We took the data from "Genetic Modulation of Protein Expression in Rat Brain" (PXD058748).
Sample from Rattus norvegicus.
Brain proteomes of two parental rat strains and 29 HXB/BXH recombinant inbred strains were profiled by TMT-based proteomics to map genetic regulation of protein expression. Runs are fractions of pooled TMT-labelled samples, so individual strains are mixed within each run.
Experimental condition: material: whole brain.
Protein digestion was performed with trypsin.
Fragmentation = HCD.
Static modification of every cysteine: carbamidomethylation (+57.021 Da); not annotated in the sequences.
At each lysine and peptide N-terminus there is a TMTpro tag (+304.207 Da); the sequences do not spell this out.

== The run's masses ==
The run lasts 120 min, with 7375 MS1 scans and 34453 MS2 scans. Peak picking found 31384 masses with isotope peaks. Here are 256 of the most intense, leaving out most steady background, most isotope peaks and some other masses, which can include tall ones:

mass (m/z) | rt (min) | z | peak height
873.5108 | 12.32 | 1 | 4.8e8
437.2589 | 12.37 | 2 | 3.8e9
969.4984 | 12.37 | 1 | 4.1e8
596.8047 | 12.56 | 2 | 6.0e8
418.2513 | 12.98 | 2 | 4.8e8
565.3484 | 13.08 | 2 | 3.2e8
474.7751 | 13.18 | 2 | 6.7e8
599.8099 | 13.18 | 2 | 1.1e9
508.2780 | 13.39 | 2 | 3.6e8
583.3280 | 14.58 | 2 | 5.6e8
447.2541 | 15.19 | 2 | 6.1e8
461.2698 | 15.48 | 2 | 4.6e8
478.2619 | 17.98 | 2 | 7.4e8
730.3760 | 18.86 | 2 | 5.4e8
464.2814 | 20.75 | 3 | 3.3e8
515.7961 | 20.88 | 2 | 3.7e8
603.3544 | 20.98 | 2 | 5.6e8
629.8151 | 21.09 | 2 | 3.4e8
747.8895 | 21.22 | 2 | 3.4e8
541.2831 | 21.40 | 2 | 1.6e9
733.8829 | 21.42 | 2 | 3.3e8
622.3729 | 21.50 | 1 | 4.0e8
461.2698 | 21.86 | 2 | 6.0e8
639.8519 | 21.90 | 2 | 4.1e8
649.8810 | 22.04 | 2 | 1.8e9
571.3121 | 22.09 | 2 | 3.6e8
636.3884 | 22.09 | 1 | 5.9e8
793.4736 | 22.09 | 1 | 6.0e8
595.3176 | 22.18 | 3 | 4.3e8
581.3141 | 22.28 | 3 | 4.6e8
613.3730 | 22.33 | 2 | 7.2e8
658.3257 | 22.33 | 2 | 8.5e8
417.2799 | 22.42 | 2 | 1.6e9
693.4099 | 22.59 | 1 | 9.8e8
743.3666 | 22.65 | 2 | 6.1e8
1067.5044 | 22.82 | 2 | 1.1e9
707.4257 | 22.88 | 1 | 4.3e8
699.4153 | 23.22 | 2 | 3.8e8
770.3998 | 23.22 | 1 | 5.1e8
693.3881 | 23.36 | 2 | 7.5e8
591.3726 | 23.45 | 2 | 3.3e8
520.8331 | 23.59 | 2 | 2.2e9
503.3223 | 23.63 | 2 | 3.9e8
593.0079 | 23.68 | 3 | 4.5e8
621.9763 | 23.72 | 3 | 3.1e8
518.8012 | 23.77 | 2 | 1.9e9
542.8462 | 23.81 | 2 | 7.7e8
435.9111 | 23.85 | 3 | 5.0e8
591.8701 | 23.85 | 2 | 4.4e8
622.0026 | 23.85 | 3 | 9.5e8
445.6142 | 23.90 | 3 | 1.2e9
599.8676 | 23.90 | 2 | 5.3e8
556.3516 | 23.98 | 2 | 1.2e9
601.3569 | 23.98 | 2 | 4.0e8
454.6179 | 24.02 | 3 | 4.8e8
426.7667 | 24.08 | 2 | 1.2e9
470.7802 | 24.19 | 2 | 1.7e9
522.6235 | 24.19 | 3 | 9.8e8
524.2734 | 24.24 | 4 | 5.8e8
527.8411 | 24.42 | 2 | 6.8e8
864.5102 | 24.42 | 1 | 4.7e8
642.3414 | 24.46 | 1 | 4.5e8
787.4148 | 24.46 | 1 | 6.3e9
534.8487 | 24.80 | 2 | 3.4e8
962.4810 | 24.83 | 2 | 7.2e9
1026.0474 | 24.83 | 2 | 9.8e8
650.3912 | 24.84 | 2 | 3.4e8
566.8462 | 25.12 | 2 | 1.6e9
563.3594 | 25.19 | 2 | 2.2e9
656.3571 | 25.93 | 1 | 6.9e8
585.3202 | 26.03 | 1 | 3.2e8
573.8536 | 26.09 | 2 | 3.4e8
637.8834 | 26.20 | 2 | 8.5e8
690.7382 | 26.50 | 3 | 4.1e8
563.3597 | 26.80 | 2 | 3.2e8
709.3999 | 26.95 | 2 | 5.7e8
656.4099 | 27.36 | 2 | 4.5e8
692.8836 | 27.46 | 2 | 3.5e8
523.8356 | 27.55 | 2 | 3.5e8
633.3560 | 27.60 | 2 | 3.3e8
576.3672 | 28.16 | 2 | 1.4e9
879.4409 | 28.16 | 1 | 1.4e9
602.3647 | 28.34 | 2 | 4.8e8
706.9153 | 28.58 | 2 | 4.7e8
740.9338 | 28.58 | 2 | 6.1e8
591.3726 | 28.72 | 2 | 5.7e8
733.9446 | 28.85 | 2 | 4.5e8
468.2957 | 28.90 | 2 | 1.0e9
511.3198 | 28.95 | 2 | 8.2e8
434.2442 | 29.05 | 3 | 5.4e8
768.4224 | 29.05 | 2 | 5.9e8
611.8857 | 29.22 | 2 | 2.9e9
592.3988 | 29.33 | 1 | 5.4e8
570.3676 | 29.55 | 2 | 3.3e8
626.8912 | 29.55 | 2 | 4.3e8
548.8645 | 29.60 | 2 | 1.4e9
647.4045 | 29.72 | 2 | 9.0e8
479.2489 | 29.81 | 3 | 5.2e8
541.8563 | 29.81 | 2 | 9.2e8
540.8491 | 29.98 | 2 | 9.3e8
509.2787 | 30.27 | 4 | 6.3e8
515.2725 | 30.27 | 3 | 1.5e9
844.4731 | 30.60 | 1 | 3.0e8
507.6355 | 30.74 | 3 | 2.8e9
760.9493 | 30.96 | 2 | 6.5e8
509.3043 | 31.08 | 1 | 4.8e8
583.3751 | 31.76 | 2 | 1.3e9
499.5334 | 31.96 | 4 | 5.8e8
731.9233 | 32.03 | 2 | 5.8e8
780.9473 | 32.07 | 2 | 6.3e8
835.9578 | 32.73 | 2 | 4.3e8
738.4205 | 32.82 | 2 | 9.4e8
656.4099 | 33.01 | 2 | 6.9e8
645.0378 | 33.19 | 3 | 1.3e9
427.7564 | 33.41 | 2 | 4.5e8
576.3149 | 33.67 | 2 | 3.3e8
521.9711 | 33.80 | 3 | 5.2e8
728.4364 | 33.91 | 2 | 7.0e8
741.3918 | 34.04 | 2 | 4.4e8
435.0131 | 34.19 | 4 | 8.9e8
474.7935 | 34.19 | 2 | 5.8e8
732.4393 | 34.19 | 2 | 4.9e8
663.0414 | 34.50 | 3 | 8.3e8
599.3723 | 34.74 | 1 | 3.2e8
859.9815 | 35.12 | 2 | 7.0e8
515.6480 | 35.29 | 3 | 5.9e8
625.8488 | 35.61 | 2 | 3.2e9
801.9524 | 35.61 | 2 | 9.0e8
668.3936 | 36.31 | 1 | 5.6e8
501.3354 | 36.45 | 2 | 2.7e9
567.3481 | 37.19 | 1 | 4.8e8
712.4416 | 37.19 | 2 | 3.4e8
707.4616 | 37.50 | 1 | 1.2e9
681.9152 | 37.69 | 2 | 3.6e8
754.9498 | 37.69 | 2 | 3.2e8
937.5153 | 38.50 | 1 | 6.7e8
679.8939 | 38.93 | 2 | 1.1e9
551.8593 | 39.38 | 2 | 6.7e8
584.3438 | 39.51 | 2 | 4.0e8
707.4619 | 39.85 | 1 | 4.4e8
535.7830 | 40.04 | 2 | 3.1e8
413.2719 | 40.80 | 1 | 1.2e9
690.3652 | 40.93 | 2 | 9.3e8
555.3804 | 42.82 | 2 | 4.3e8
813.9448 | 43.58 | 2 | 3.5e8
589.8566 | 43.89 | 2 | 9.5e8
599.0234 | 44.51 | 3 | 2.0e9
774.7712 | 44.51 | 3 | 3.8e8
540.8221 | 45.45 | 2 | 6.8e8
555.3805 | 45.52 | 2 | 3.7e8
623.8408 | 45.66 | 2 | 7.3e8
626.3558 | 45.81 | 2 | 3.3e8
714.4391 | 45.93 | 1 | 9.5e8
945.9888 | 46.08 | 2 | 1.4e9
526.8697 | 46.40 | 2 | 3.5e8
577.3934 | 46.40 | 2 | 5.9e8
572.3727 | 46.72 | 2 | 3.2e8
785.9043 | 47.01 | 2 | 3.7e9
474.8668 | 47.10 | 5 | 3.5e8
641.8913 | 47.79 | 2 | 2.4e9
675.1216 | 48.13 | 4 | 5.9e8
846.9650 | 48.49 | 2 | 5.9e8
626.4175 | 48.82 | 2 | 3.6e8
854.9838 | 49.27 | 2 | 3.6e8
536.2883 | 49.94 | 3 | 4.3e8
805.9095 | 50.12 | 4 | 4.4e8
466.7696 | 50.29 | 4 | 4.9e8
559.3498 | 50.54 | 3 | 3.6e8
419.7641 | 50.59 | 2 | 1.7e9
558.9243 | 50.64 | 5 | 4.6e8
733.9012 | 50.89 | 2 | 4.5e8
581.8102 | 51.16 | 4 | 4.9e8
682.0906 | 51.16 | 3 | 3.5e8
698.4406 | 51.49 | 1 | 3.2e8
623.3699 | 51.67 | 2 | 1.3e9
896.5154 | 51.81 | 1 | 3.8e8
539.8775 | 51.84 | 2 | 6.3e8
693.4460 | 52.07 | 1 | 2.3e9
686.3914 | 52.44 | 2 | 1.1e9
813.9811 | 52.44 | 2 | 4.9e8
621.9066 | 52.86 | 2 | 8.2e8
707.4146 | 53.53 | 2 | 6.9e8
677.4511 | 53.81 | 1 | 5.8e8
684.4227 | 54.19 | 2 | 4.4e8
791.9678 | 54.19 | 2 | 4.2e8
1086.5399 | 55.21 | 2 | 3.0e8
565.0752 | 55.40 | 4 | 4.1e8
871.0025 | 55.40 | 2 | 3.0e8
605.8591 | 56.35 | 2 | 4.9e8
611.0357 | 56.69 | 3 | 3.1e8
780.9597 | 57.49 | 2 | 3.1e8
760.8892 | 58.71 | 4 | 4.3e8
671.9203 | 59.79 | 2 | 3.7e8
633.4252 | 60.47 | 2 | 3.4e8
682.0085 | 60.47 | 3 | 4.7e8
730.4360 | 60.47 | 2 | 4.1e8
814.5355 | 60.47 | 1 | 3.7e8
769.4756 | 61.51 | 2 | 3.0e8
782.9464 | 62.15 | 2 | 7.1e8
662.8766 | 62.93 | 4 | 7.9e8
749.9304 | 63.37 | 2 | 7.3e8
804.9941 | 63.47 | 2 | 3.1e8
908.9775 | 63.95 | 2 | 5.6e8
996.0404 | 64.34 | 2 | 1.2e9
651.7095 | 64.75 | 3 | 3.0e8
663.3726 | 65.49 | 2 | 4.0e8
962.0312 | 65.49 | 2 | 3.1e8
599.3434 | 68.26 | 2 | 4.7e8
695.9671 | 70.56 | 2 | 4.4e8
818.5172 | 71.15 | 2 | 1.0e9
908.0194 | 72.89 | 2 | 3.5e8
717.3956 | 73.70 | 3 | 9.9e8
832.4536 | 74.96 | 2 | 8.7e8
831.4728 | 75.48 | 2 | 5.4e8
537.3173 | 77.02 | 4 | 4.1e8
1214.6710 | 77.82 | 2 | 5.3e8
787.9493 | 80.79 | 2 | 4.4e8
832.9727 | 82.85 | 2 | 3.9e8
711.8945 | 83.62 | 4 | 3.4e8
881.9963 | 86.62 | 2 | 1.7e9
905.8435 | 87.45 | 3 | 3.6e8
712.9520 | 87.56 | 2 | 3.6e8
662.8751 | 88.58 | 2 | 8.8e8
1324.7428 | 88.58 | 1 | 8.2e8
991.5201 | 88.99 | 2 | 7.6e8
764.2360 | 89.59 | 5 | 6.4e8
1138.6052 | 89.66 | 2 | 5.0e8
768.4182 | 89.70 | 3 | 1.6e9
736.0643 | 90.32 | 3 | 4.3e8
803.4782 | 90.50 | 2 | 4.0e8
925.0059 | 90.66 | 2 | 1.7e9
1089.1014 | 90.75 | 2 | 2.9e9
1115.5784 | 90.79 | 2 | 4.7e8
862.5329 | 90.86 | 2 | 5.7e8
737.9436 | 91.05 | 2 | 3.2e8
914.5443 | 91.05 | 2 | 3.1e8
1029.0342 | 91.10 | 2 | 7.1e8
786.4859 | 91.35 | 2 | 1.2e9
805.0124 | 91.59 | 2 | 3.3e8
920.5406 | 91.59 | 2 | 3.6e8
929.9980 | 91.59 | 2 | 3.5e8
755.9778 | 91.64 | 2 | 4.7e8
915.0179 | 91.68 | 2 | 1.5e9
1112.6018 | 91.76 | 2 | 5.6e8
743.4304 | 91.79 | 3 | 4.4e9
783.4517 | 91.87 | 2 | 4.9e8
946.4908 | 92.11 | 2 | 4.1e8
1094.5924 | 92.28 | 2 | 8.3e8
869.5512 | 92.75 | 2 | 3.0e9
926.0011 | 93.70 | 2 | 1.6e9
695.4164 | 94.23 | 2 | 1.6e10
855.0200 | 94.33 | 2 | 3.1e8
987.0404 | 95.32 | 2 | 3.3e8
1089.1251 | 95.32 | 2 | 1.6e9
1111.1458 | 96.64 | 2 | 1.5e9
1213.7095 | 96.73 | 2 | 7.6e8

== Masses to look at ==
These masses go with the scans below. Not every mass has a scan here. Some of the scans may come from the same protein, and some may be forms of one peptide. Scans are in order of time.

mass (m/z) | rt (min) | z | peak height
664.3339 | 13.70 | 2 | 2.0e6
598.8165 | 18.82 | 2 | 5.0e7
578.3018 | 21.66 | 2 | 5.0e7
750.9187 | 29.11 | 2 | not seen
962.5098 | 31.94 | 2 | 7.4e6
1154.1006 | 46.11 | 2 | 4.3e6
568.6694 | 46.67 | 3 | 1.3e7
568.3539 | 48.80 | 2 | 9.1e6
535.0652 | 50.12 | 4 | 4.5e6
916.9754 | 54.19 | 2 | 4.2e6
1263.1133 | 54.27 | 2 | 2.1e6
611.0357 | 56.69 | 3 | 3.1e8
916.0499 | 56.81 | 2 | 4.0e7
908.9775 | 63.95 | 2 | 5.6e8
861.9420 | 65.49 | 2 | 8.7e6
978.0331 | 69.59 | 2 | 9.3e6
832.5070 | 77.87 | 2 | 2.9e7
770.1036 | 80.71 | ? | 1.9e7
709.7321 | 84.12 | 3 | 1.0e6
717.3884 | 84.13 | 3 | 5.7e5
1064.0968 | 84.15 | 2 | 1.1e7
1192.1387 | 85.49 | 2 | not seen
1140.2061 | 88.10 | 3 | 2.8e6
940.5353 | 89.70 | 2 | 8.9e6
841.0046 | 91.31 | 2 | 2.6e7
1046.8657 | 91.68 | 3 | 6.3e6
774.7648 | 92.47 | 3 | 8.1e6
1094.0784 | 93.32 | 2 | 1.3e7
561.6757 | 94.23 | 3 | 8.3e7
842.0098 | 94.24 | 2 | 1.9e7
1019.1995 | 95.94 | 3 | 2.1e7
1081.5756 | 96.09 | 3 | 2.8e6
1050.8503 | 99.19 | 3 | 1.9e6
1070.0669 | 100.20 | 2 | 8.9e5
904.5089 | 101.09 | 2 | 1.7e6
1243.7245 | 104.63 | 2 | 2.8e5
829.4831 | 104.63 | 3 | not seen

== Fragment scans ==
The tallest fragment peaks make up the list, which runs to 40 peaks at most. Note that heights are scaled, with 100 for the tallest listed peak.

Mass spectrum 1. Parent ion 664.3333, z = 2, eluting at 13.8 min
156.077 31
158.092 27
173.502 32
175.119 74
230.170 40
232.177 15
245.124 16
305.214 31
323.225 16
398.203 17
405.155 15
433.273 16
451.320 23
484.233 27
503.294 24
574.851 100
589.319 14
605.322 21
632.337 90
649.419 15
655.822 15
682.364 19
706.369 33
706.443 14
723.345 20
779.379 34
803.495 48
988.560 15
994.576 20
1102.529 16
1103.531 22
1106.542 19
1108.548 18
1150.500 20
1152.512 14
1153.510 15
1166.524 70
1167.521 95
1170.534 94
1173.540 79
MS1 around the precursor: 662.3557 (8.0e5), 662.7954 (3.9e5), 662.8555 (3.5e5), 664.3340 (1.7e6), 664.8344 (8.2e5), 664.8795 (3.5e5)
Assignment: NGETISCSR
Confidence: strong
What each peak is:
* 175.119 = y1
* 706.369 = b4
* 305.214 = cleaved tag
* 158.092 = y1-NH3
* 605.322 = b3
* 723.345 = y6
* 245.124 = y2-NH3
* 655.822 = p-NH3²⁺
* 405.155 = y3-NH3

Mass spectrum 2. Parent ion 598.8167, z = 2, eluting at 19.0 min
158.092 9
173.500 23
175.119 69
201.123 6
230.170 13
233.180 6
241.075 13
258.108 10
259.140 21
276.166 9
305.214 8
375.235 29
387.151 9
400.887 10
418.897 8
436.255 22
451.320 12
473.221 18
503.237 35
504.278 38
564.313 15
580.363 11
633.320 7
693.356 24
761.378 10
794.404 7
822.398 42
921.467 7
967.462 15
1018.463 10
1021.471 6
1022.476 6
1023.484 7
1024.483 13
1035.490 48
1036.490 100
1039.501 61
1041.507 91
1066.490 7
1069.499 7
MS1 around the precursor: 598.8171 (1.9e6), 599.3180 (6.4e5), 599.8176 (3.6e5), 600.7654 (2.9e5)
Assignment: MQEEVTR
Confidence: very strong
What each peak is:
* 175.119 = y1
* 822.398 = b4
* 504.278 = y4
* 375.235 = y3
* 693.356 = b3
* 436.255 = b1
* 259.140 = y2-NH3
* 564.313 = b2
* 761.378 = y6
* 387.151 = internal QEE
* 276.166 = y2
* 158.092 = y1-NH3
* 305.214 = cleaved tag
* 633.320 = y5
* 794.404 = a4
* 921.467 = b5

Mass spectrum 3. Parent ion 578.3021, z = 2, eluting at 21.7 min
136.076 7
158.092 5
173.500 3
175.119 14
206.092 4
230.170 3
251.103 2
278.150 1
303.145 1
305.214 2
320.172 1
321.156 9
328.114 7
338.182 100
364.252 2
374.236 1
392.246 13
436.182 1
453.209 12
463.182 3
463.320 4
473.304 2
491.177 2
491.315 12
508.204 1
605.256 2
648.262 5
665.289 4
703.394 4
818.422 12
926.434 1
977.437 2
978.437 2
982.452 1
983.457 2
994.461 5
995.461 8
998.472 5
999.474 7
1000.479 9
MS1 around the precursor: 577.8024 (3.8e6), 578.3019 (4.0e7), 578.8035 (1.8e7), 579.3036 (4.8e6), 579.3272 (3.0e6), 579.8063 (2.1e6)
Assignment: SVPDDYR
Confidence: moderate
What each peak is:
* 338.182 = y2
* 175.119 = y1
* 392.246 = b1
* 491.315 = b2
* 818.422 = b5
* 453.209 = y3
* 321.156 = y2-NH3
* 136.076 = immonium Y
* 328.114 = internal PDD
* 158.092 = y1-NH3
* 648.262 = y5-NH3
* 463.320 = a2
* 665.289 = y5
* 703.394 = b4
* 473.304 = b2-H2O
* 491.177 = internal PDDY
* 305.214 = cleaved tag
* 364.252 = a1
* 436.182 = y3-NH3
* 320.172 = y2-H2O

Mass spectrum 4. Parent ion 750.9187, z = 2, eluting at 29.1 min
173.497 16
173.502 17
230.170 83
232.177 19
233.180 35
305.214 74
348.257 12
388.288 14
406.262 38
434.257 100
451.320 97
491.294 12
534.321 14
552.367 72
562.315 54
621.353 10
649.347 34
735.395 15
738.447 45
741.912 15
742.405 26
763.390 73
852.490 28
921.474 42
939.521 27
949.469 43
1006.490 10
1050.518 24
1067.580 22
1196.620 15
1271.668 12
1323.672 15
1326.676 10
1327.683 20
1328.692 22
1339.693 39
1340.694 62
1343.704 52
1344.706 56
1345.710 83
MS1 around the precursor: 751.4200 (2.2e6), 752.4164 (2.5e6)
Assignment: EQSNWTK
Confidence: very strong
What each peak is:
* 434.257 = b1
* 451.320 = y1
* 305.214 = cleaved tag
* 763.390 = b4
* 552.367 = y2
* 562.315 = b2
* 738.447 = y3
* 949.469 = b5
* 921.474 = a5
* 406.262 = a1
* 649.347 = b3
* 852.490 = y4
* 939.521 = y5
* 742.405 = p-NH3²⁺
* 1050.518 = b6
* 1067.580 = y6
* 741.912 = p-H2O²⁺
* 735.395 = a4
* 534.321 = a2
* 621.353 = a3

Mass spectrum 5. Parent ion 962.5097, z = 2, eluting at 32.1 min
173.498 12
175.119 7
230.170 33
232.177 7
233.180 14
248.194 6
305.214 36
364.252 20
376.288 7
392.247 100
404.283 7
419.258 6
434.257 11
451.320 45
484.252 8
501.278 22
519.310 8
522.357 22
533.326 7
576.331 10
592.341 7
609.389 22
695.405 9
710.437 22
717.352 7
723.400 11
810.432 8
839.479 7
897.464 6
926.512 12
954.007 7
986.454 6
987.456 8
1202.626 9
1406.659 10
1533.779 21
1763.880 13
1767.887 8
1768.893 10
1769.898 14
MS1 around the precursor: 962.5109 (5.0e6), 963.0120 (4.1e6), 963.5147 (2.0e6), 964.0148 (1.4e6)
Assignment: SPSFSSTSETSAK
Confidence: very strong
What each peak is:
* 392.247 = b1
* 451.320 = y1
* 305.214 = cleaved tag
* 609.389 = y3
* 522.357 = y2
* 710.437 = y4
* 364.252 = a1
* 926.512 = y6
* 723.400 = b4
* 576.331 = b3
* 695.405 = a4
* 810.432 = b5
* 954.007 = p-NH3²⁺
* 839.479 = y5
* 897.464 = b6

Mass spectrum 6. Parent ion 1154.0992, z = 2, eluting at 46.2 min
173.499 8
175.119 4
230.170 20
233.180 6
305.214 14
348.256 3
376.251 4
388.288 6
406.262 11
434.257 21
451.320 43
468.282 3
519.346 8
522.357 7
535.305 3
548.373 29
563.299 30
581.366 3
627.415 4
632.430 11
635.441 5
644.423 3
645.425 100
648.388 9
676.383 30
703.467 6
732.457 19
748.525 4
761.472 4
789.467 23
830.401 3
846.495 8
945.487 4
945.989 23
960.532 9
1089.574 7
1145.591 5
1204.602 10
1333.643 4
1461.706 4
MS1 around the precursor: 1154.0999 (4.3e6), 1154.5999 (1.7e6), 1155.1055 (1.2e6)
Assignment: EELLGNEDEQNSPPK
Confidence: very strong
What each peak is:
* 645.425 = y3
* 451.320 = y1
* 563.299 = b2
* 676.383 = b3
* 548.373 = y2
* 789.467 = b4
* 434.257 = b1
* 732.457 = y4
* 305.214 = cleaved tag
* 406.262 = a1
* 1204.602 = b8
* 960.532 = b6
* 648.388 = a3
* 846.495 = b5
* 1089.574 = b7
* 1145.591 = p-NH3²⁺
* 627.415 = y3-H2O
* 1333.643 = b9
* 761.472 = a4
* 1461.706 = b10
* 535.305 = a2

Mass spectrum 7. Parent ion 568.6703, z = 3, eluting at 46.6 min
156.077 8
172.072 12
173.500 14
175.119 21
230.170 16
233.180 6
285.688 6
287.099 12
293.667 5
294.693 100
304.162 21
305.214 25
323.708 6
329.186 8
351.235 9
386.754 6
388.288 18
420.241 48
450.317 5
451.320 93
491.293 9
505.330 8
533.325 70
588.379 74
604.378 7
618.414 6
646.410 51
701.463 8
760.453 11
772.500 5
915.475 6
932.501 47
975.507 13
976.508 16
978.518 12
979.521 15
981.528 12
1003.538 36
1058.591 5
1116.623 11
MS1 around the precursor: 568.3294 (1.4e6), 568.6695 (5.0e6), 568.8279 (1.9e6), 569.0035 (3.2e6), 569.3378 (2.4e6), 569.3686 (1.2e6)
Assignment: DIINGDAIHK
Confidence: very strong
What each peak is:
* 294.693 = y2²⁺
* 451.320 = y1
* 588.379 = y2
* 533.325 = b2
* 646.410 = b3
* 420.241 = b1
* 932.501 = b6
* 1003.538 = b7
* 305.214 = cleaved tag
* 287.099 = internal NGD
* 172.072 = internal NG
* 760.453 = b4
* 1116.623 = b8
* 351.235 = y3²⁺
* 701.463 = y3
* 505.330 = a2
* 386.754 = y4²⁺
* 915.475 = b6-NH3
* 618.414 = a3
* 1058.591 = y7
* 772.500 = y4

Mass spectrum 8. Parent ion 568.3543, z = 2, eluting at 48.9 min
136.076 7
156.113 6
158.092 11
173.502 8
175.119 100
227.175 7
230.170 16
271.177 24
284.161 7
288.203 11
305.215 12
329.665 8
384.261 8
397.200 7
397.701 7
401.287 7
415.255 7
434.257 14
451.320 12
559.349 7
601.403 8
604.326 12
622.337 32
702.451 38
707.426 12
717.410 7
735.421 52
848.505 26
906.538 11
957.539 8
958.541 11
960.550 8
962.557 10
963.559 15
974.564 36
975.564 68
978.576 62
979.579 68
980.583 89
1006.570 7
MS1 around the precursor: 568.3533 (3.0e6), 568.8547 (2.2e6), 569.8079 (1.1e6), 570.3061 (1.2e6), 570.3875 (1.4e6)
Assignment: ETSLLLR
Confidence: very strong
What each peak is:
* 175.119 = y1
* 735.421 = b4
* 702.451 = y6
* 622.337 = b3
* 848.505 = b5
* 271.177 = y2-NH3
* 434.257 = b1
* 604.326 = b3-H2O
* 707.426 = a4
* 305.215 = cleaved tag
* 158.092 = y1-NH3
* 288.203 = y2
* 384.261 = y3-NH3
* 601.403 = y5
* 559.349 = p-H2O²⁺
* 401.287 = y3
* 717.410 = b4-H2O
* 227.175 = internal LL
* 415.255 = internal TSLL

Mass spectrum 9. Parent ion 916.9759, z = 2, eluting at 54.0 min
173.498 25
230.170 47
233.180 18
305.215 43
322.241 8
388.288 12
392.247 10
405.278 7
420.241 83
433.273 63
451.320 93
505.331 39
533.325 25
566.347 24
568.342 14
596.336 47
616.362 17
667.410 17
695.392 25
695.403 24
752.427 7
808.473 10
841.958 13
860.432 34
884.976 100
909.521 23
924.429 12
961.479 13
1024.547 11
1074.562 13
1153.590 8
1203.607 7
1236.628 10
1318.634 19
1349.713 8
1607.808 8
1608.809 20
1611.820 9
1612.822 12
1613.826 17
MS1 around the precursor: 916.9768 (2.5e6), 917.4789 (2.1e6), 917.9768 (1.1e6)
Assignment: DIM[Oxidation]EDTIEDK
Confidence: very strong
What each peak is:
* 884.976 = p-CH4SO²⁺
* 451.320 = y1
* 420.241 = b1
* 305.215 = cleaved tag
* 505.331 = a2
* 860.432 = b5-CH4SO
* 695.392 = y3
* 533.325 = b2
* 566.347 = y2
* 909.521 = y5
* 1318.634 = b9-CH4SO
* 616.362 = b3-CH4SO
* 961.479 = b6-CH4SO
* 1074.562 = b7-CH4SO
* 924.429 = b5
* 1024.547 = y6
* 392.247 = a1
* 808.473 = y4
* 1236.628 = y8-CH4SO
* 1349.713 = y9-CH4SO
* 1153.590 = y7
* 1203.607 = b8-CH4SO

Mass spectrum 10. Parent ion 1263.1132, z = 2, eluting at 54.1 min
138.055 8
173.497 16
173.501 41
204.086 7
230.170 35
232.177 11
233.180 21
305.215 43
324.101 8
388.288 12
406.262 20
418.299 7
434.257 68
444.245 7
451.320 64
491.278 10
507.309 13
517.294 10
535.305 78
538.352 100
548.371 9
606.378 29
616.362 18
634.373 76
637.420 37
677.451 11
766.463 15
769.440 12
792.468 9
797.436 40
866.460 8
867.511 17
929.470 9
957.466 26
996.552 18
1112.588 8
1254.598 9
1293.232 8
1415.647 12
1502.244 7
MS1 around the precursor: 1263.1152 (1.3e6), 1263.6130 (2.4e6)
Assignment: ETVYCLNDDDETEVSK
Confidence: very strong
What each peak is:
* 538.352 = y2
* 535.305 = b2
* 634.373 = b3
* 434.257 = b1
* 451.320 = y1
* 305.215 = cleaved tag
* 797.436 = b4
* 637.420 = y3
* 606.378 = a3
* 957.466 = b5
* 406.262 = a1
* 616.362 = b3-H2O
* 996.552 = y6
* 867.511 = y5
* 766.463 = y4
* 507.309 = a2
* 769.440 = a4
* 517.294 = b2-H2O
* 929.470 = a5
* 1254.598 = p-NH3²⁺
* 324.101 = internal YC

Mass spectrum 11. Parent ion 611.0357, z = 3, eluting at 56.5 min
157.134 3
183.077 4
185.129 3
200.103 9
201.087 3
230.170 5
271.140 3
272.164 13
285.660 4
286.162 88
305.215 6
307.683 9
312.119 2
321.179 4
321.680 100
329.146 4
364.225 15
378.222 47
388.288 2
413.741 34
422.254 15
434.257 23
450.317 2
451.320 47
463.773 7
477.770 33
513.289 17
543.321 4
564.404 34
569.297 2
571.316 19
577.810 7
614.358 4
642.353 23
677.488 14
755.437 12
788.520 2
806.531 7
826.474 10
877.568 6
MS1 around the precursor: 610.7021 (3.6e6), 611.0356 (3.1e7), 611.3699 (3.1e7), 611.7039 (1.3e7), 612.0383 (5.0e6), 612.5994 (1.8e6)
Assignment: EHALAQAELLK
Confidence: very strong
What each peak is:
* 321.680 = b3²⁺
* 286.162 = b2²⁺
* 378.222 = b4²⁺
* 451.320 = y1
* 564.404 = y2
* 413.741 = b5²⁺
* 477.770 = b6²⁺
* 434.257 = b1
* 642.353 = b3
* 571.316 = b2
* 513.289 = b7²⁺
* 677.488 = y3
* 755.437 = b4
* 826.474 = b5
* 200.103 = internal AQ
* 806.531 = y4
* 577.810 = b8²⁺
* 877.568 = y5
* 305.215 = cleaved tag
* 614.358 = a3
* 329.146 = internal QAE
* 543.321 = a2
* 183.077 = internal AE-H2O
* 201.087 = internal AE
* 185.129 = internal AL
* 271.140 = internal AQA
* 157.134 = internal AL-CO
* 788.520 = y4-H2O
* 569.297 = b8-NH3²⁺

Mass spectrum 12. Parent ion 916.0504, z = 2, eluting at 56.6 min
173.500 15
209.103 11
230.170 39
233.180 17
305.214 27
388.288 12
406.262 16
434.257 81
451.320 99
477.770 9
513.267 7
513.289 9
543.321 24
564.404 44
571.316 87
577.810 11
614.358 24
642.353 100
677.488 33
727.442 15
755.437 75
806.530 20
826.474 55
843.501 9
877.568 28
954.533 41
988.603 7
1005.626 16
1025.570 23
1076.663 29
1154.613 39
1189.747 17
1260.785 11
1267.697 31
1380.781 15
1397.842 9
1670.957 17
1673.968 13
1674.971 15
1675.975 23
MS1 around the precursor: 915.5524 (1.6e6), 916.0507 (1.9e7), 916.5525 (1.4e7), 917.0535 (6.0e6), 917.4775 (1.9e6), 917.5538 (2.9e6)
The same neutral mass as scan 11, at another charge and at about the same time. Recurring here: that scan's b6²⁺, b7²⁺, b8²⁺, y1, y2, y3, y4 and y5.
Assignment: EHALAQAELLK
Confidence: very strong
What each peak is:
* 642.353 = b3
* 451.320 = y1
* 571.316 = b2
* 434.257 = b1
* 755.437 = b4
* 826.474 = b5
* 564.404 = y2
* 954.533 = b6
* 1154.613 = b8
* 677.488 = y3
* 1267.697 = b9
* 1076.663 = y7
* 877.568 = y5
* 305.214 = cleaved tag
* 543.321 = a2
* 614.358 = a3
* 1025.570 = b7
* 806.530 = y4
* 1189.747 = y8
* 406.262 = a1
* 1005.626 = y6
* 1380.781 = b10
* 727.442 = a4
* 1260.785 = y9
* 577.810 = b8²⁺
* 209.103 = internal HA
* 477.770 = b6²⁺
* 513.289 = b7²⁺
* 1397.842 = y10
* 988.603 = y6-NH3

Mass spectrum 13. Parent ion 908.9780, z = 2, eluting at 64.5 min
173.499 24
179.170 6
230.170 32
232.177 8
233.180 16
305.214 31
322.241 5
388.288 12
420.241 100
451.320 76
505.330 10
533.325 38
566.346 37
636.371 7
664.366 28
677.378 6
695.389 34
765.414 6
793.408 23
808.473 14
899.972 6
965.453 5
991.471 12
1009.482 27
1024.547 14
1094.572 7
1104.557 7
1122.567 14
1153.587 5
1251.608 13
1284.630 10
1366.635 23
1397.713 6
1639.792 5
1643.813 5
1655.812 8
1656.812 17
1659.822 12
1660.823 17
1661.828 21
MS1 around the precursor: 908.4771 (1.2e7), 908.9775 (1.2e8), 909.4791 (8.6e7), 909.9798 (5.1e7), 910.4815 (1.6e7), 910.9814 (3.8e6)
Against scan 9, the neutral mass is about 16.00 Da lighter. The peaks in common include that scan's b1, b2, y1, y2, y3, y4, y6 and y7.
Assignment: DIMEDTIEDK
Confidence: very strong
What each peak is:
* 420.241 = b1
* 451.320 = y1
* 533.325 = b2
* 566.346 = y2
* 695.389 = y3
* 305.214 = cleaved tag
* 664.366 = b3
* 1009.482 = b6
* 793.408 = b4
* 1366.635 = b9
* 808.473 = y4
* 1122.567 = b7
* 1024.547 = y6
* 1251.608 = b8
* 991.471 = b6-H2O
* 1284.630 = y8
* 505.330 = a2
* 1094.572 = a7
* 1104.557 = b7-H2O
* 636.371 = a3
* 899.972 = p-H2O²⁺
* 765.414 = a4
* 1397.713 = y9
* 677.378 = y3-H2O
* 1153.587 = y7

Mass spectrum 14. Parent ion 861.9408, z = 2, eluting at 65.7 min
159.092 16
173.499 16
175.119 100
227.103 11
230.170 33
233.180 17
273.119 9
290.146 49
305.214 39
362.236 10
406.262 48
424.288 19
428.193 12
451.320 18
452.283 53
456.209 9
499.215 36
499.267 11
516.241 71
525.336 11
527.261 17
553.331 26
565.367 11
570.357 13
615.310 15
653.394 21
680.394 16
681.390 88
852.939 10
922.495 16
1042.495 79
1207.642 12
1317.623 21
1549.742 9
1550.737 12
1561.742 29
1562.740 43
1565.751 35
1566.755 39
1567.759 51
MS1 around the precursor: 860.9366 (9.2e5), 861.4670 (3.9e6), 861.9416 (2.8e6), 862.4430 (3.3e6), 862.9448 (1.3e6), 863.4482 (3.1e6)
Assignment: TFQPGSWVPEDR
Confidence: very strong
What each peak is:
* 175.119 = y1
* 681.390 = b3
* 1042.495 = y9
* 516.241 = y4
* 290.146 = y2
* 406.262 = b1
* 305.214 = cleaved tag
* 499.215 = y4-NH3
* 553.331 = b2
* 1317.623 = y11
* 653.394 = a3
* 527.261 = internal PGSWV
* 922.495 = b6
* 159.092 = immonium W
* 615.310 = y5
* 1207.642 = b8
* 428.193 = internal PGSW
* 525.336 = a2
* 227.103 = internal PE
* 852.939 = p-H2O²⁺
* 273.119 = y2-NH3

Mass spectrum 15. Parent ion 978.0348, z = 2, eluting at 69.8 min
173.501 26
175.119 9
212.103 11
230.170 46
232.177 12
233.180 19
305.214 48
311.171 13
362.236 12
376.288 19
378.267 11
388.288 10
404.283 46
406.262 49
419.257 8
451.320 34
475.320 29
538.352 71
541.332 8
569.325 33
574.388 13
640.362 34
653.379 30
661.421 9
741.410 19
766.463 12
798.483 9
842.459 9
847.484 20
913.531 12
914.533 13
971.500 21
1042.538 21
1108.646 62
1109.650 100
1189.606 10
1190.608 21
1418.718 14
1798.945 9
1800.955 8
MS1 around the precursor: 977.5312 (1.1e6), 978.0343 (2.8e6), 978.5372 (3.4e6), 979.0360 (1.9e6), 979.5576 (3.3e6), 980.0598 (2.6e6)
Assignment: TYATTEAFIDSK
Confidence: very strong
What each peak is:
* 538.352 = y2
* 406.262 = b1
* 305.214 = cleaved tag
* 640.362 = b3
* 451.320 = y1
* 569.325 = b2
* 653.379 = y3
* 1042.538 = b7
* 971.500 = b6
* 741.410 = b4
* 914.533 = y5 isotope
* 766.463 = y4
* 913.531 = y5
* 378.267 = a1
* 1189.606 = b8
* 842.459 = b5
* 541.332 = a2
Likely co-fragmented peptide: VAVSADPNVPNVIVTR (2+), giving y1 175.119, b2 475.320, b3 574.388, b4 661.421, y7 798.483, b6 847.484, y10 1108.646

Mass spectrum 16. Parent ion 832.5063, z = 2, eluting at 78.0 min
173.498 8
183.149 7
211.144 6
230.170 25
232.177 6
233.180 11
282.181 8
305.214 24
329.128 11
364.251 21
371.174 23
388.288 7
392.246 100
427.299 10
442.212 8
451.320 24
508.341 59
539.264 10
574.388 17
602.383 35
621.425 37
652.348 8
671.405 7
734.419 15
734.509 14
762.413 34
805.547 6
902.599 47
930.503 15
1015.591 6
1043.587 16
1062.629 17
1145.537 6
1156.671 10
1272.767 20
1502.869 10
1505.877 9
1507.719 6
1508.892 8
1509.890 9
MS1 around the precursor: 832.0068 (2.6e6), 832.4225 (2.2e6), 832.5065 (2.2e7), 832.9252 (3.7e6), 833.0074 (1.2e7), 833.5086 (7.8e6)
Assignment: SPICPALLGK
Confidence: very strong
What each peak is:
* 392.246 = b1
* 508.341 = y2
* 902.599 = y6
* 621.425 = y3
* 602.383 = b3
* 762.413 = b4
* 451.320 = y1
* 305.214 = cleaved tag
* 371.174 = internal PIC
* 364.251 = a1
* 1272.767 = y9
* 574.388 = a3
* 1062.629 = y7
* 1043.587 = b7
* 930.503 = b6
* 734.419 = a4
* 734.509 = y4
* 329.128 = internal CPA
* 539.264 = internal PICPA
* 1156.671 = b8
* 442.212 = internal ICPA
* 652.348 = internal PICPAL
* 282.181 = internal PAL
* 183.149 = internal PI-CO
* 1015.591 = a7
* 805.547 = y5
* 211.144 = internal PI

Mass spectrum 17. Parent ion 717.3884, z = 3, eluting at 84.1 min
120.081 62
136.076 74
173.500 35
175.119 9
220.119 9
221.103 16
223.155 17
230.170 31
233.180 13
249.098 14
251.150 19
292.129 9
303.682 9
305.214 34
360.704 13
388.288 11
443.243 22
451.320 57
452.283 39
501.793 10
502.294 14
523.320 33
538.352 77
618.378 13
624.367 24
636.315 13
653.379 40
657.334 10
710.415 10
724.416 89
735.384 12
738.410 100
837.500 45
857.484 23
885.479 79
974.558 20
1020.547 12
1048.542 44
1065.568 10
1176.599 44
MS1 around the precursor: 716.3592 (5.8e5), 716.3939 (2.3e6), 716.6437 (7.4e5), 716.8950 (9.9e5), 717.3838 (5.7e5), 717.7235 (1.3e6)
Assignment: FATNFYQHLADSK
Confidence: very strong
What each peak is:
* 738.410 = b4
* 724.416 = y4
* 885.479 = b5
* 538.352 = y2
* 136.076 = immonium Y
* 120.081 = immonium F
* 451.320 = y1
* 837.500 = y5
* 1176.599 = b7
* 1048.542 = b6
* 653.379 = y3
* 452.283 = b1
* 305.214 = cleaved tag
* 523.320 = b2
* 624.367 = b3
* 857.484 = a5
* 974.558 = y6
* 251.150 = internal HL
* 223.155 = internal HL-CO
* 1020.547 = a6
* 657.334 = b8²⁺
* 710.415 = a4
* 292.129 = internal YQ

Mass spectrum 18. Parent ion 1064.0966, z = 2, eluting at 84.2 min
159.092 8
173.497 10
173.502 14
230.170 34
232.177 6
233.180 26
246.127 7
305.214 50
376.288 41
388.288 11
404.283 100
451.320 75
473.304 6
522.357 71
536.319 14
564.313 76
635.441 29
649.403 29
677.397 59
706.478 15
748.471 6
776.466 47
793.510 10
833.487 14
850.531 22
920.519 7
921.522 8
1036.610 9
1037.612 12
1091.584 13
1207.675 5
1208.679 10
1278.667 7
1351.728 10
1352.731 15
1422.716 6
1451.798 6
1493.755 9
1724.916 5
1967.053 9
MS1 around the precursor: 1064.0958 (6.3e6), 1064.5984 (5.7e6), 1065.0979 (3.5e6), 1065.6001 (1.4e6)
Assignment: VCIVGSGNWGSAIAK
Confidence: very strong
What each peak is:
* 404.283 = b1
* 564.313 = b2
* 451.320 = y1
* 522.357 = y2
* 677.397 = b3
* 305.214 = cleaved tag
* 776.466 = b4
* 376.288 = a1
* 649.403 = a3
* 635.441 = y3
* 850.531 = y6
* 706.478 = y4
* 1352.731 = y11 isotope
* 536.319 = a2
* 833.487 = b5
* 1091.584 = b8
* 1351.728 = y11
* 793.510 = y5
* 1036.610 = y7
* 159.092 = immonium W
* 921.522 = b6 isotope
* 920.519 = b6
* 748.471 = a4
* 1207.675 = y9

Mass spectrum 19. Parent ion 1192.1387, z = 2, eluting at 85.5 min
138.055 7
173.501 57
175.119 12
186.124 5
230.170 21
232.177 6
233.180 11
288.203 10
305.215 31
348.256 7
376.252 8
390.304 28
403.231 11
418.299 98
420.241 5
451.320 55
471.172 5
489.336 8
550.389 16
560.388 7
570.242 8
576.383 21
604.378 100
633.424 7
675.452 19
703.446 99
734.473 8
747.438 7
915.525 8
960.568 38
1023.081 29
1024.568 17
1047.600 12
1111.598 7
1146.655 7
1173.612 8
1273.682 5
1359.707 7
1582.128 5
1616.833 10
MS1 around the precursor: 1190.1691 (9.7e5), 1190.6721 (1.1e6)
Assignment: LWVPDEEVSPETM[Oxidation]VK
Confidence: strong
What each peak is:
* 604.378 = b2
* 703.446 = b3
* 418.299 = b1
* 451.320 = y1
* 960.568 = y6-CH4SO
* 305.215 = cleaved tag
* 390.304 = a1
* 576.383 = a2
* 675.452 = a3
* 1024.568 = y6
* 550.389 = y2
* 1047.600 = y7-CH4SO
* 1616.833 = y12-CH4SO
* 1173.612 = b7
* 734.473 = y4-CH4SO
* 915.525 = b5
* 570.242 = internal PDEEV
* 1359.707 = b9
* 633.424 = y3-CH4SO
* 1111.598 = y7
* 471.172 = internal PDEE

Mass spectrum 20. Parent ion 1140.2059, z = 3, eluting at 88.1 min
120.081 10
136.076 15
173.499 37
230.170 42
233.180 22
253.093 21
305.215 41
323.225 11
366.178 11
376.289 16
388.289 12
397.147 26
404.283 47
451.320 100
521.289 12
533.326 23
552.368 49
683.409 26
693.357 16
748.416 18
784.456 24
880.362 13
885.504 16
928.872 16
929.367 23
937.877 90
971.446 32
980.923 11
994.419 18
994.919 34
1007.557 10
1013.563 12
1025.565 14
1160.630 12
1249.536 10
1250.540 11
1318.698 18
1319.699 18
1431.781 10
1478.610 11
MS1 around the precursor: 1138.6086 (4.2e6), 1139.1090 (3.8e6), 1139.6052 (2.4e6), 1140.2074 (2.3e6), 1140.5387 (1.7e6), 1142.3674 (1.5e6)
Assignment: VECYDYDNDGSHDLIGTFQTTMTK
Confidence: very strong
What each peak is:
* 451.320 = y1
* 937.877 = b13²⁺
* 552.368 = y2
* 404.283 = b1
* 305.215 = cleaved tag
* 994.919 = b14²⁺ isotope
* 971.446 = b5
* 683.409 = y3
* 397.147 = internal DGSH
* 784.456 = y4
* 533.326 = b2
* 929.367 = b13-NH3²⁺
* 253.093 = internal HD
* 1319.699 = y9 isotope
* 1318.698 = y9
* 994.419 = b14²⁺
* 376.289 = a1
* 693.357 = b3
* 885.504 = y5
* 928.872 = b13-H2O²⁺
* 136.076 = immonium Y
* 880.362 = b12²⁺
* 1160.630 = y7
* 1013.563 = y6
* 1478.610 = b9
* 366.178 = internal HDL
* 1250.540 = b7 isotope
* 1431.781 = y10
* 1249.536 = b7
* 120.081 = immonium F

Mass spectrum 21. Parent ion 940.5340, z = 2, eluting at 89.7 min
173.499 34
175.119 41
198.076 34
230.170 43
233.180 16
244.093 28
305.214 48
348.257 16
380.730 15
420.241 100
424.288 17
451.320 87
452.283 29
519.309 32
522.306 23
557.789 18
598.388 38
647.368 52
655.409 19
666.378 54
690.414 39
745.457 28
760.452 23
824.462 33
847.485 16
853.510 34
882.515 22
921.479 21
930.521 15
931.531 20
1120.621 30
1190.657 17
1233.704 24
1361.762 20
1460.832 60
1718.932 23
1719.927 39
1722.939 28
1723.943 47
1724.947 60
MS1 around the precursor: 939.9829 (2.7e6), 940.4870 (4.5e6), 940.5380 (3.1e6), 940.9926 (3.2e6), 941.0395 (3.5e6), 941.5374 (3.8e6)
Assignment: DVQLSTIELSITTR
Confidence: very strong
What each peak is:
* 420.241 = b1
* 1460.832 = y13
* 647.368 = b3
* 305.214 = cleaved tag
* 175.119 = y1
* 690.414 = y6
* 519.309 = b2
* 1120.621 = y10
* 1233.704 = y11
* 760.452 = b4
* 1361.762 = y12
* 931.531 = p-H2O²⁺
* 1190.657 = b8
* 847.485 = b5
* 930.521 = b6-H2O

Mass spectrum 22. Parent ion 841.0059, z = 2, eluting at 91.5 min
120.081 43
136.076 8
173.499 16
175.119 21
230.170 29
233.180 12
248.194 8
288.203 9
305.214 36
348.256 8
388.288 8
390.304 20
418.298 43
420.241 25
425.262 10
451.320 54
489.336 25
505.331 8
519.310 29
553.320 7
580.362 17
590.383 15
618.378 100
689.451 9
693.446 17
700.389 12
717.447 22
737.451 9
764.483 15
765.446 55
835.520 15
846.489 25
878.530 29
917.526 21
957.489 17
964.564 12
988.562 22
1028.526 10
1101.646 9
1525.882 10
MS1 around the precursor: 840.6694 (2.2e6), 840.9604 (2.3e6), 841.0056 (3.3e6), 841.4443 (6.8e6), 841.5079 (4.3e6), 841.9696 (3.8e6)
Assignment: LAEVEAALEK
Confidence: very strong
What each peak is:
* 618.378 = b3
* 451.320 = y1
* 418.298 = b1
* 305.214 = cleaved tag
* 846.489 = b5
* 489.336 = b2
* 988.562 = b7
* 717.447 = b4
* 917.526 = b6
* 390.304 = a1
* 580.362 = y2
* 693.446 = y3
* 764.483 = y4
* 835.520 = y5
* 590.383 = a3
* 964.564 = y6
* 689.451 = a4
* 1101.646 = b8

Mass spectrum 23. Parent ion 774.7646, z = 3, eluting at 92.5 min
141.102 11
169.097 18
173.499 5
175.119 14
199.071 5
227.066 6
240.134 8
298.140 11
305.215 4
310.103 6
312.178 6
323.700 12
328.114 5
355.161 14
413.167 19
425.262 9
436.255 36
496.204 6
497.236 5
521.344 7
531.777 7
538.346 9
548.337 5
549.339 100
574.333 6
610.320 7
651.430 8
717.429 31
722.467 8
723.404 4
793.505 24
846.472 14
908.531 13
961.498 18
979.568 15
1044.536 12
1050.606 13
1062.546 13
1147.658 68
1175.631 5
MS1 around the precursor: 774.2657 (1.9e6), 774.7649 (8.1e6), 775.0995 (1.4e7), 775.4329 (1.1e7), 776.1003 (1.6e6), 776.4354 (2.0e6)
Assignment: MLPAEDTLPAADAALILHR
Confidence: very strong
What each peak is:
* 549.339 = b2
* 1147.658 = y11
* 436.255 = b1
* 717.429 = b4
* 793.505 = y7
* 413.167 = internal PAED
* 169.097 = internal PA
* 961.498 = b6
* 979.568 = y9
* 355.161 = internal PAAD
* 846.472 = b5
* 175.119 = y1
* 1050.606 = y10
* 908.531 = y8
* 1062.546 = b7
* 1044.536 = b7-H2O
* 141.102 = internal PA-CO
* 298.140 = internal PAE
* 425.262 = y3
* 538.346 = y4
* 722.467 = y6
* 240.134 = internal PAA
* 651.430 = y5
* 521.344 = a2
* 574.333 = y11²⁺
* 312.178 = y2
* 497.236 = internal PAADAA
* 1175.631 = b8
* 305.215 = cleaved tag

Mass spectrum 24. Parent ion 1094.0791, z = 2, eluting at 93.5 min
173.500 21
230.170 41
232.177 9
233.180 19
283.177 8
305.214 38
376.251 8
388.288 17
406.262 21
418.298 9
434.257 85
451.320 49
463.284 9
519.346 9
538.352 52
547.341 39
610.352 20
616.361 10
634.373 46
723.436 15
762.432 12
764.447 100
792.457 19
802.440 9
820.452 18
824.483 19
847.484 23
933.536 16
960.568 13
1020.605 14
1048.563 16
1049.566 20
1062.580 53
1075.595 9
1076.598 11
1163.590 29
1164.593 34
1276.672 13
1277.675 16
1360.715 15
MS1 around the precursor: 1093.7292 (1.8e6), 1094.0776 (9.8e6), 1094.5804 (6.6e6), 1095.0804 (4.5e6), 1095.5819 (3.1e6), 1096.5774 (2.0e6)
Assignment: ELSWLDDLM[Oxidation]PESK
Confidence: very strong
What each peak is:
* 764.447 = y4
* 434.257 = b1
* 538.352 = y2
* 451.320 = y1
* 634.373 = b3
* 547.341 = b2
* 305.214 = cleaved tag
* 1164.593 = b7 isotope
* 1163.590 = b7
* 847.484 = y5-CH4SO
* 406.262 = a1
* 1049.566 = b6 isotope
* 792.457 = a4
* 820.452 = b4
* 1048.563 = b6
* 933.536 = b5
* 1277.675 = b8 isotope
* 1276.672 = b8
* 960.568 = y6-CH4SO
* 1076.598 = y7-CH4SO isotope
* 616.361 = b3-H2O
* 519.346 = a2
* 1075.595 = y7-CH4SO
* 802.440 = b4-H2O

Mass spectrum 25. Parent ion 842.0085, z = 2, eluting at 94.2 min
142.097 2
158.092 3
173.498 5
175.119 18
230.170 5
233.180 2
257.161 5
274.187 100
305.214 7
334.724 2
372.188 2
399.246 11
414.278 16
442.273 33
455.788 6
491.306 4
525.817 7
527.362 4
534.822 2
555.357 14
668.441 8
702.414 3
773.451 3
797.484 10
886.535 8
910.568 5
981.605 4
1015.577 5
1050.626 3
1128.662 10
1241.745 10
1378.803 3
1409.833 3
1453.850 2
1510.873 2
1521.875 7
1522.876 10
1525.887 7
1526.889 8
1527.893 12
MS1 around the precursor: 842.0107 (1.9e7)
Assignment: HILELASILDVR
Confidence: very strong
What each peak is:
* 274.187 = y2
* 442.273 = b1
* 175.119 = y1
* 414.278 = a1
* 555.357 = b2
* 797.484 = b4
* 1241.745 = y11
* 1128.662 = y10
* 886.535 = y8
* 668.441 = b3
* 305.214 = cleaved tag
* 525.817 = b7-H2O²⁺
* 910.568 = b5
* 257.161 = y2-NH3
* 1015.577 = y9
* 981.605 = b6
* 491.306 = b6²⁺
* 527.362 = a2
* 773.451 = y7
* 1409.833 = b10
* 1050.626 = b7-H2O
* 158.092 = y1-NH3
* 702.414 = y6
* 534.822 = b7²⁺
* 372.188 = y3-NH3

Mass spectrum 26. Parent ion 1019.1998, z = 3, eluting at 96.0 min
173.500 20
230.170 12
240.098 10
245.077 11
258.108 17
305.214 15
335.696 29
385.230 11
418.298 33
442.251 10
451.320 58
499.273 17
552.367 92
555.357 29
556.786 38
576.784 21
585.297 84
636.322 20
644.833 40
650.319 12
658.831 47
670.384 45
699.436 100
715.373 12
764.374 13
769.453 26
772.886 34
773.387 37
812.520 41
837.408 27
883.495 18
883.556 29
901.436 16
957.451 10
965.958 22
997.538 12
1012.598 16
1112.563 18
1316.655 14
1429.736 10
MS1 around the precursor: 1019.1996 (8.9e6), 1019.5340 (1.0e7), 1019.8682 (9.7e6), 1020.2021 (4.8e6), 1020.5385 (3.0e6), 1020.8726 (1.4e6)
Assignment: LHDVNNDGFLDEQELEALFTK
Confidence: very strong
What each peak is:
* 699.436 = y3
* 552.367 = y2
* 585.297 = b8²⁺
* 451.320 = y1
* 658.831 = b9²⁺
* 670.384 = b3
* 812.520 = y4
* 556.786 = b7²⁺
* 773.387 = b11²⁺ isotope
* 772.886 = b11²⁺
* 418.298 = b1
* 883.556 = y5
* 555.357 = b2
* 335.696 = b3²⁺
* 837.408 = b12²⁺
* 769.453 = b4
* 965.958 = b14²⁺
* 576.784 = b8-NH3²⁺
* 883.495 = b5
* 1112.563 = b7
* 258.108 = internal EQ
* 499.273 = b6²⁺
* 901.436 = b13²⁺
* 1012.598 = y6
* 305.214 = cleaved tag
* 1316.655 = b9
* 764.374 = b11-NH3²⁺
* 997.538 = b6
* 715.373 = b10²⁺
* 650.319 = b9-NH3²⁺
* 385.230 = b4²⁺
* 245.077 = internal DE
* 240.098 = internal EQ-H2O
* 957.451 = b14-NH3²⁺
* 1429.736 = b10
* 442.251 = b5²⁺

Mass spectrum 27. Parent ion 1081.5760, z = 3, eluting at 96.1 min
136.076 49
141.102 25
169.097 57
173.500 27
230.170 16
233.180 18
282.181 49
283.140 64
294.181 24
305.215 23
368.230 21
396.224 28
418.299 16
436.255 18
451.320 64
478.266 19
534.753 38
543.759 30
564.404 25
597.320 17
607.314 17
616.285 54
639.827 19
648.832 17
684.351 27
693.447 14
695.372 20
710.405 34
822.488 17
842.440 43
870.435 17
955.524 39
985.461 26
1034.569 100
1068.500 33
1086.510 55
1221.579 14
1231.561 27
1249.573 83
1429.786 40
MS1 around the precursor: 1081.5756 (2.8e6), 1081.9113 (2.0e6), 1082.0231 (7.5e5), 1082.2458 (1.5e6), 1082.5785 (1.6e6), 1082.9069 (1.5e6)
Assignment: YELCDTYPALLAVPANIPDEELK
Confidence: very strong
What each peak is:
* 1034.569 = y6
* 1249.573 = b7
* 451.320 = y1
* 283.140 = internal PAN
* 169.097 = internal PA
* 1086.510 = b6
* 282.181 = internal PAL
* 136.076 = immonium Y
* 842.440 = a4
* 1429.786 = y10
* 710.405 = b3
* 1068.500 = b6-H2O
* 396.224 = internal PANI
* 1231.561 = b7-H2O
* 985.461 = b5
* 564.404 = y2
* 141.102 = internal PA-CO
* 305.215 = cleaved tag
* 870.435 = b4
* 822.488 = y4
* 597.320 = b2
* 1221.579 = a7
* 693.447 = y3

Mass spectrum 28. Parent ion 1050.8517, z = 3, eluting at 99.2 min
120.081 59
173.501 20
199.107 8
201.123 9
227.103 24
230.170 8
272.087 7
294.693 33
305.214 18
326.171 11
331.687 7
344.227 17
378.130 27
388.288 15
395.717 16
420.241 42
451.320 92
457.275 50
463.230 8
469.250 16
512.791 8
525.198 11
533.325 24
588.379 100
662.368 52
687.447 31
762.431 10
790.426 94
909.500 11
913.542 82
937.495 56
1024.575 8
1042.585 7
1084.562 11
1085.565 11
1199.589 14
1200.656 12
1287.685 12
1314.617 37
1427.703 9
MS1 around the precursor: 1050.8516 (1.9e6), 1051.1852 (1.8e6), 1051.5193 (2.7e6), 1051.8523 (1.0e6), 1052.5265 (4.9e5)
Assignment: DLEQFFDDLSDSFSGTEPEVHK
Confidence: very strong
What each peak is:
* 588.379 = y2
* 790.426 = b4
* 451.320 = y1
* 913.542 = y5
* 120.081 = immonium F
* 937.495 = b5
* 662.368 = b3
* 457.275 = y5²⁺
* 420.241 = b1
* 1314.617 = b8
* 294.693 = y2²⁺
* 687.447 = y3
* 378.130 = internal FDD
* 533.325 = b2
* 227.103 = internal EP
* 305.214 = cleaved tag
* 344.227 = y3²⁺
* 1199.589 = b7
* 1200.656 = y8
* 1287.685 = y9
* 1085.565 = b6 isotope
* 525.198 = internal FFDD
* 1084.562 = b6
* 909.500 = a5
* 326.171 = internal PEV
* 762.431 = a4
* 1427.703 = b9
* 201.123 = internal LS
* 512.791 = y6-H2O²⁺
* 463.230 = internal PEVH
* 1024.575 = y6-H2O
* 199.107 = internal EP-CO
* 1042.585 = y6

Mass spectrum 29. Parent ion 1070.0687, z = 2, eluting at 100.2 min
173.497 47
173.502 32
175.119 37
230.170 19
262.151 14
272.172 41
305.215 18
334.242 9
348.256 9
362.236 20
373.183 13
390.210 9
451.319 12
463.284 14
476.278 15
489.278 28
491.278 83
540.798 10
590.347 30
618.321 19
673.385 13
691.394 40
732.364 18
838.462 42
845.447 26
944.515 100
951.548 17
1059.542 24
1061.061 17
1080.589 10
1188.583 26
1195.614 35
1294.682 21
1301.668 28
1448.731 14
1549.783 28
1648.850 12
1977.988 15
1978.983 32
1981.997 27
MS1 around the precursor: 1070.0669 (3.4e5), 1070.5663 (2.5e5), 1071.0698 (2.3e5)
Assignment: GEVTFLEDVLNEVQSR
Confidence: very strong
What each peak is:
* 944.515 = y8
* 491.278 = b2
* 838.462 = b5
* 691.394 = b4
* 175.119 = y1
* 1195.614 = b8
* 590.347 = b3
* 1549.783 = y13
* 1301.668 = y11
* 489.278 = y4
* 1188.583 = y10
* 845.447 = y7
* 1059.542 = y9
* 1294.682 = b9
* 362.236 = b1
* 618.321 = y5
* 305.215 = cleaved tag
* 732.364 = y6
* 951.548 = b6
* 1061.061 = p-H2O²⁺
* 1448.731 = y12
* 262.151 = y2
* 463.284 = a2
* 673.385 = b4-H2O
* 373.183 = y3-NH3
* 1648.850 = y14
* 1080.589 = b7
* 390.210 = y3
* 334.242 = a1

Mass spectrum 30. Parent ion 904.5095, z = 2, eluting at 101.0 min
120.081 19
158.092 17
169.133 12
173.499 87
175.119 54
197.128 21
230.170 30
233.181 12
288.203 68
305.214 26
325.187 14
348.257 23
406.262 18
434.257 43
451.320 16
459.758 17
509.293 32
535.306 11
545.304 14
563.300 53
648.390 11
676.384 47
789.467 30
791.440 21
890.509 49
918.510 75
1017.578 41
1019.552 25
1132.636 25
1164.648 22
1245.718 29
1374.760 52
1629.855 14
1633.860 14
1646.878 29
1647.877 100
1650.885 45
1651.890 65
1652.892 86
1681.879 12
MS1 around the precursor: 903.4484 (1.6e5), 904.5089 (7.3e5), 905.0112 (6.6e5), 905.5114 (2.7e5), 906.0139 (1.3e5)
Assignment: EEIIEVFVQELR
Confidence: very strong
What each peak is:
* 918.510 = b5
* 288.203 = y2
* 175.119 = y1
* 563.300 = b2
* 1374.760 = y11
* 890.509 = y7
* 676.384 = b3
* 434.257 = b1
* 1017.578 = b6
* 789.467 = b4
* 1245.718 = y10
* 305.214 = cleaved tag
* 1132.636 = y9
* 1019.552 = y8
* 1164.648 = b7
* 791.440 = y6
* 120.081 = immonium F
* 406.262 = a1
* 158.092 = y1-NH3
* 545.304 = y4
* 648.390 = a3
* 535.306 = a2

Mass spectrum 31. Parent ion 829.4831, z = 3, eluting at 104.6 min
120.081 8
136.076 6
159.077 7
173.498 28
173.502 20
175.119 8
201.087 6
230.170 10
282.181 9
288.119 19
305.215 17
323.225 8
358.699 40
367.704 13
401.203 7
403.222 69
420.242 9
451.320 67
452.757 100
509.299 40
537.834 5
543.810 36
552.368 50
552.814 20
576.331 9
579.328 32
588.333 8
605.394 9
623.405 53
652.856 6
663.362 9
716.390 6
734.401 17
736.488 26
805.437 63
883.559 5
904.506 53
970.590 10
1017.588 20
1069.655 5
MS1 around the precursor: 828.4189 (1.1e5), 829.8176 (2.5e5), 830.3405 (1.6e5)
Assignment: DGVSAAVISAELVSFLATK
Confidence: very strong
What each peak is:
* 451.320 = y1
* 805.437 = b6
* 904.506 = b7
* 623.405 = y3
* 552.368 = y2
* 736.488 = y4
* 1017.588 = b8
* 288.119 = internal SAE
* 305.215 = cleaved tag
* 734.401 = b5
* 970.590 = y6
* 605.394 = y3-H2O
* 576.331 = b3
* 420.242 = b1
* 663.362 = b4
* 120.081 = immonium F
* 401.203 = internal ISAE
* 159.077 = internal SA
* 716.390 = b5-H2O
* 201.087 = internal AE
* 1069.655 = y7
* 883.559 = y5

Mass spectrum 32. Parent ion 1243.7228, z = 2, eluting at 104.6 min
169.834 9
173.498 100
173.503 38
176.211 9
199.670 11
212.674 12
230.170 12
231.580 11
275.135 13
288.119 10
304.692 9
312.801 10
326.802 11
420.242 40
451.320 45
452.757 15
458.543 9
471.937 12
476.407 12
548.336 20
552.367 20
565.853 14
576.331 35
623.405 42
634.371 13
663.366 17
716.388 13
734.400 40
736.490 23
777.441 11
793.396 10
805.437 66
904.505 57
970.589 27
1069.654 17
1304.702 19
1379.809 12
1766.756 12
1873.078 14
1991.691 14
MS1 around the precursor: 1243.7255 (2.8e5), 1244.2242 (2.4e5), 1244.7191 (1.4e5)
The same neutral mass as scan 31, at another charge and at about the same time. Shared peaks include scan 31's b6, b7, y1, y2, y3, y4, y6 and y7.
Assignment: DGVSAAVISAELVSFLATK
Confidence: very strong
What each peak is:
* 805.437 = b6
* 904.505 = b7
* 451.320 = y1
* 623.405 = y3
* 734.400 = b5
* 420.242 = b1
* 576.331 = b3
* 970.589 = y6
* 736.490 = y4
* 548.336 = a3
* 552.367 = y2
* 1304.702 = b11
* 1069.654 = y7
* 663.366 = b4
* 716.388 = b5-H2O
* 777.441 = a6
* 288.119 = internal SAE

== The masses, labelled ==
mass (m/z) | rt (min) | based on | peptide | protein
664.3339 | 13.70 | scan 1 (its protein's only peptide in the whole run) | NGETISCSR | Dzank1 (rests on one peptide)
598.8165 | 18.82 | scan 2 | MQEEVTR | Plec
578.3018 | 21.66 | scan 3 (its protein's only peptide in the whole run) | SVPDDYR (uncertain) | Llgl1, if the peptide is right (rests on one peptide)
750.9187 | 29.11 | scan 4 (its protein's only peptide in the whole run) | EQSNWTK | Xrn1 (rests on one peptide)
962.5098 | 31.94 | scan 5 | SPSFSSTSETSAK | Trappc12
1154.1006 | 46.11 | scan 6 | EELLGNEDEQNSPPK | Pds5b
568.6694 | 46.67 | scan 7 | DIINGDAIHK | Scai
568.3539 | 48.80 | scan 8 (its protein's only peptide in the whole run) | ETSLLLR | Raph1 (rests on one peptide)
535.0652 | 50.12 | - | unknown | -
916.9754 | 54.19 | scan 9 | DIM[Oxidation]EDTIEDK | Stxbp1
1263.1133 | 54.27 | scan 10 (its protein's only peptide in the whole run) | ETVYCLNDDDETEVSK | Xrcc5 (rests on one peptide)
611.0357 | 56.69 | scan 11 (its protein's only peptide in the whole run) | EHALAQAELLK | Scamp1 (rests on one peptide)
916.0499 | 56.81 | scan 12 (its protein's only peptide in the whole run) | EHALAQAELLK | Scamp1 (rests on one peptide)
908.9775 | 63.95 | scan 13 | DIMEDTIEDK | Stxbp1
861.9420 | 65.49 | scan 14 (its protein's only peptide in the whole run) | TFQPGSWVPEDR | Ndufaf2 (rests on one peptide)
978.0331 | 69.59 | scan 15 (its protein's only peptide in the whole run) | TYATTEAFIDSK | Syn3 (rests on one peptide)
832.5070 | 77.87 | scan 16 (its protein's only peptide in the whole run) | SPICPALLGK | Sirt5 (rests on one peptide)
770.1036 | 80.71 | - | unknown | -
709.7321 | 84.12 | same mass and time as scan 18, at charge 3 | VCIVGSGNWGSAIAK | Gpd1
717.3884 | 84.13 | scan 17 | FATNFYQHLADSK | Antithrombin-III (A6ID68)
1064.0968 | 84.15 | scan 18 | VCIVGSGNWGSAIAK | Gpd1
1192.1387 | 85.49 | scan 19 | LWVPDEEVSPETM[Oxidation]VK | Pds5b
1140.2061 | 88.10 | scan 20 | VECYDYDNDGSHDLIGTFQTTMTK | Cpne3
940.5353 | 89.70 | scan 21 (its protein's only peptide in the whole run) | DVQLSTIELSITTR | Agk (rests on one peptide)
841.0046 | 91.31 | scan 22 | LAEVEAALEK | Plec
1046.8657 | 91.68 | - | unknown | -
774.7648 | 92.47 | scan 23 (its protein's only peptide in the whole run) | MLPAEDTLPAADAALILHR | Man2a2 (rests on one peptide)
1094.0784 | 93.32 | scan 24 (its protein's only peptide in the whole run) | ELSWLDDLM[Oxidation]PESK | Slc4a8 (or a close relative) (rests on one peptide)
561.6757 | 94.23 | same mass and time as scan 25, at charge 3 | HILELASILDVR | Scai
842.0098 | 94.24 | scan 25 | HILELASILDVR | Scai
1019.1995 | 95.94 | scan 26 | LHDVNNDGFLDEQELEALFTK | Nucb2
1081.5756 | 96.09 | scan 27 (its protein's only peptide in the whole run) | YELCDTYPALLAVPANIPDEELK | Mtmr2 (rests on one peptide)
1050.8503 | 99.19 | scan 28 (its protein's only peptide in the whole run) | DLEQFFDDLSDSFSGTEPEVHK | Anapc5 (rests on one peptide)
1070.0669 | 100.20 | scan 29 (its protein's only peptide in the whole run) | GEVTFLEDVLNEVQSR | Rars2 (rests on one peptide)
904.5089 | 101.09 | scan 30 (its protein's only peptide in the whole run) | EEIIEVFVQELR | Vasp (rests on one peptide)
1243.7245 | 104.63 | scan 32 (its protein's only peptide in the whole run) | DGVSAAVISAELVSFLATK | Pgm2 (rests on one peptide)
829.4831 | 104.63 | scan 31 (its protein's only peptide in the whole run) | DGVSAAVISAELVSFLATK | Pgm2 (rests on one peptide)

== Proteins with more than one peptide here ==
- Scans 2 and 22: 2 peptides of Plectin (Plec, P30427). These scans cover residues 1502-1511 and 1537-1543 of its 4687 residues.
- Scans 6 and 19: 2 peptides of Sister chromatid cohesion protein PDS5 homolog B (Pds5b, Q6TRW4). These scans cover residues 811-825 and 1272-1286 of its 1447 residues.
- Scans 7 and 25: 2 peptides of Protein SCAI (Scai, A0A8I6GB80). These scans cover residues 397-406 and 585-596 of its 607 residues.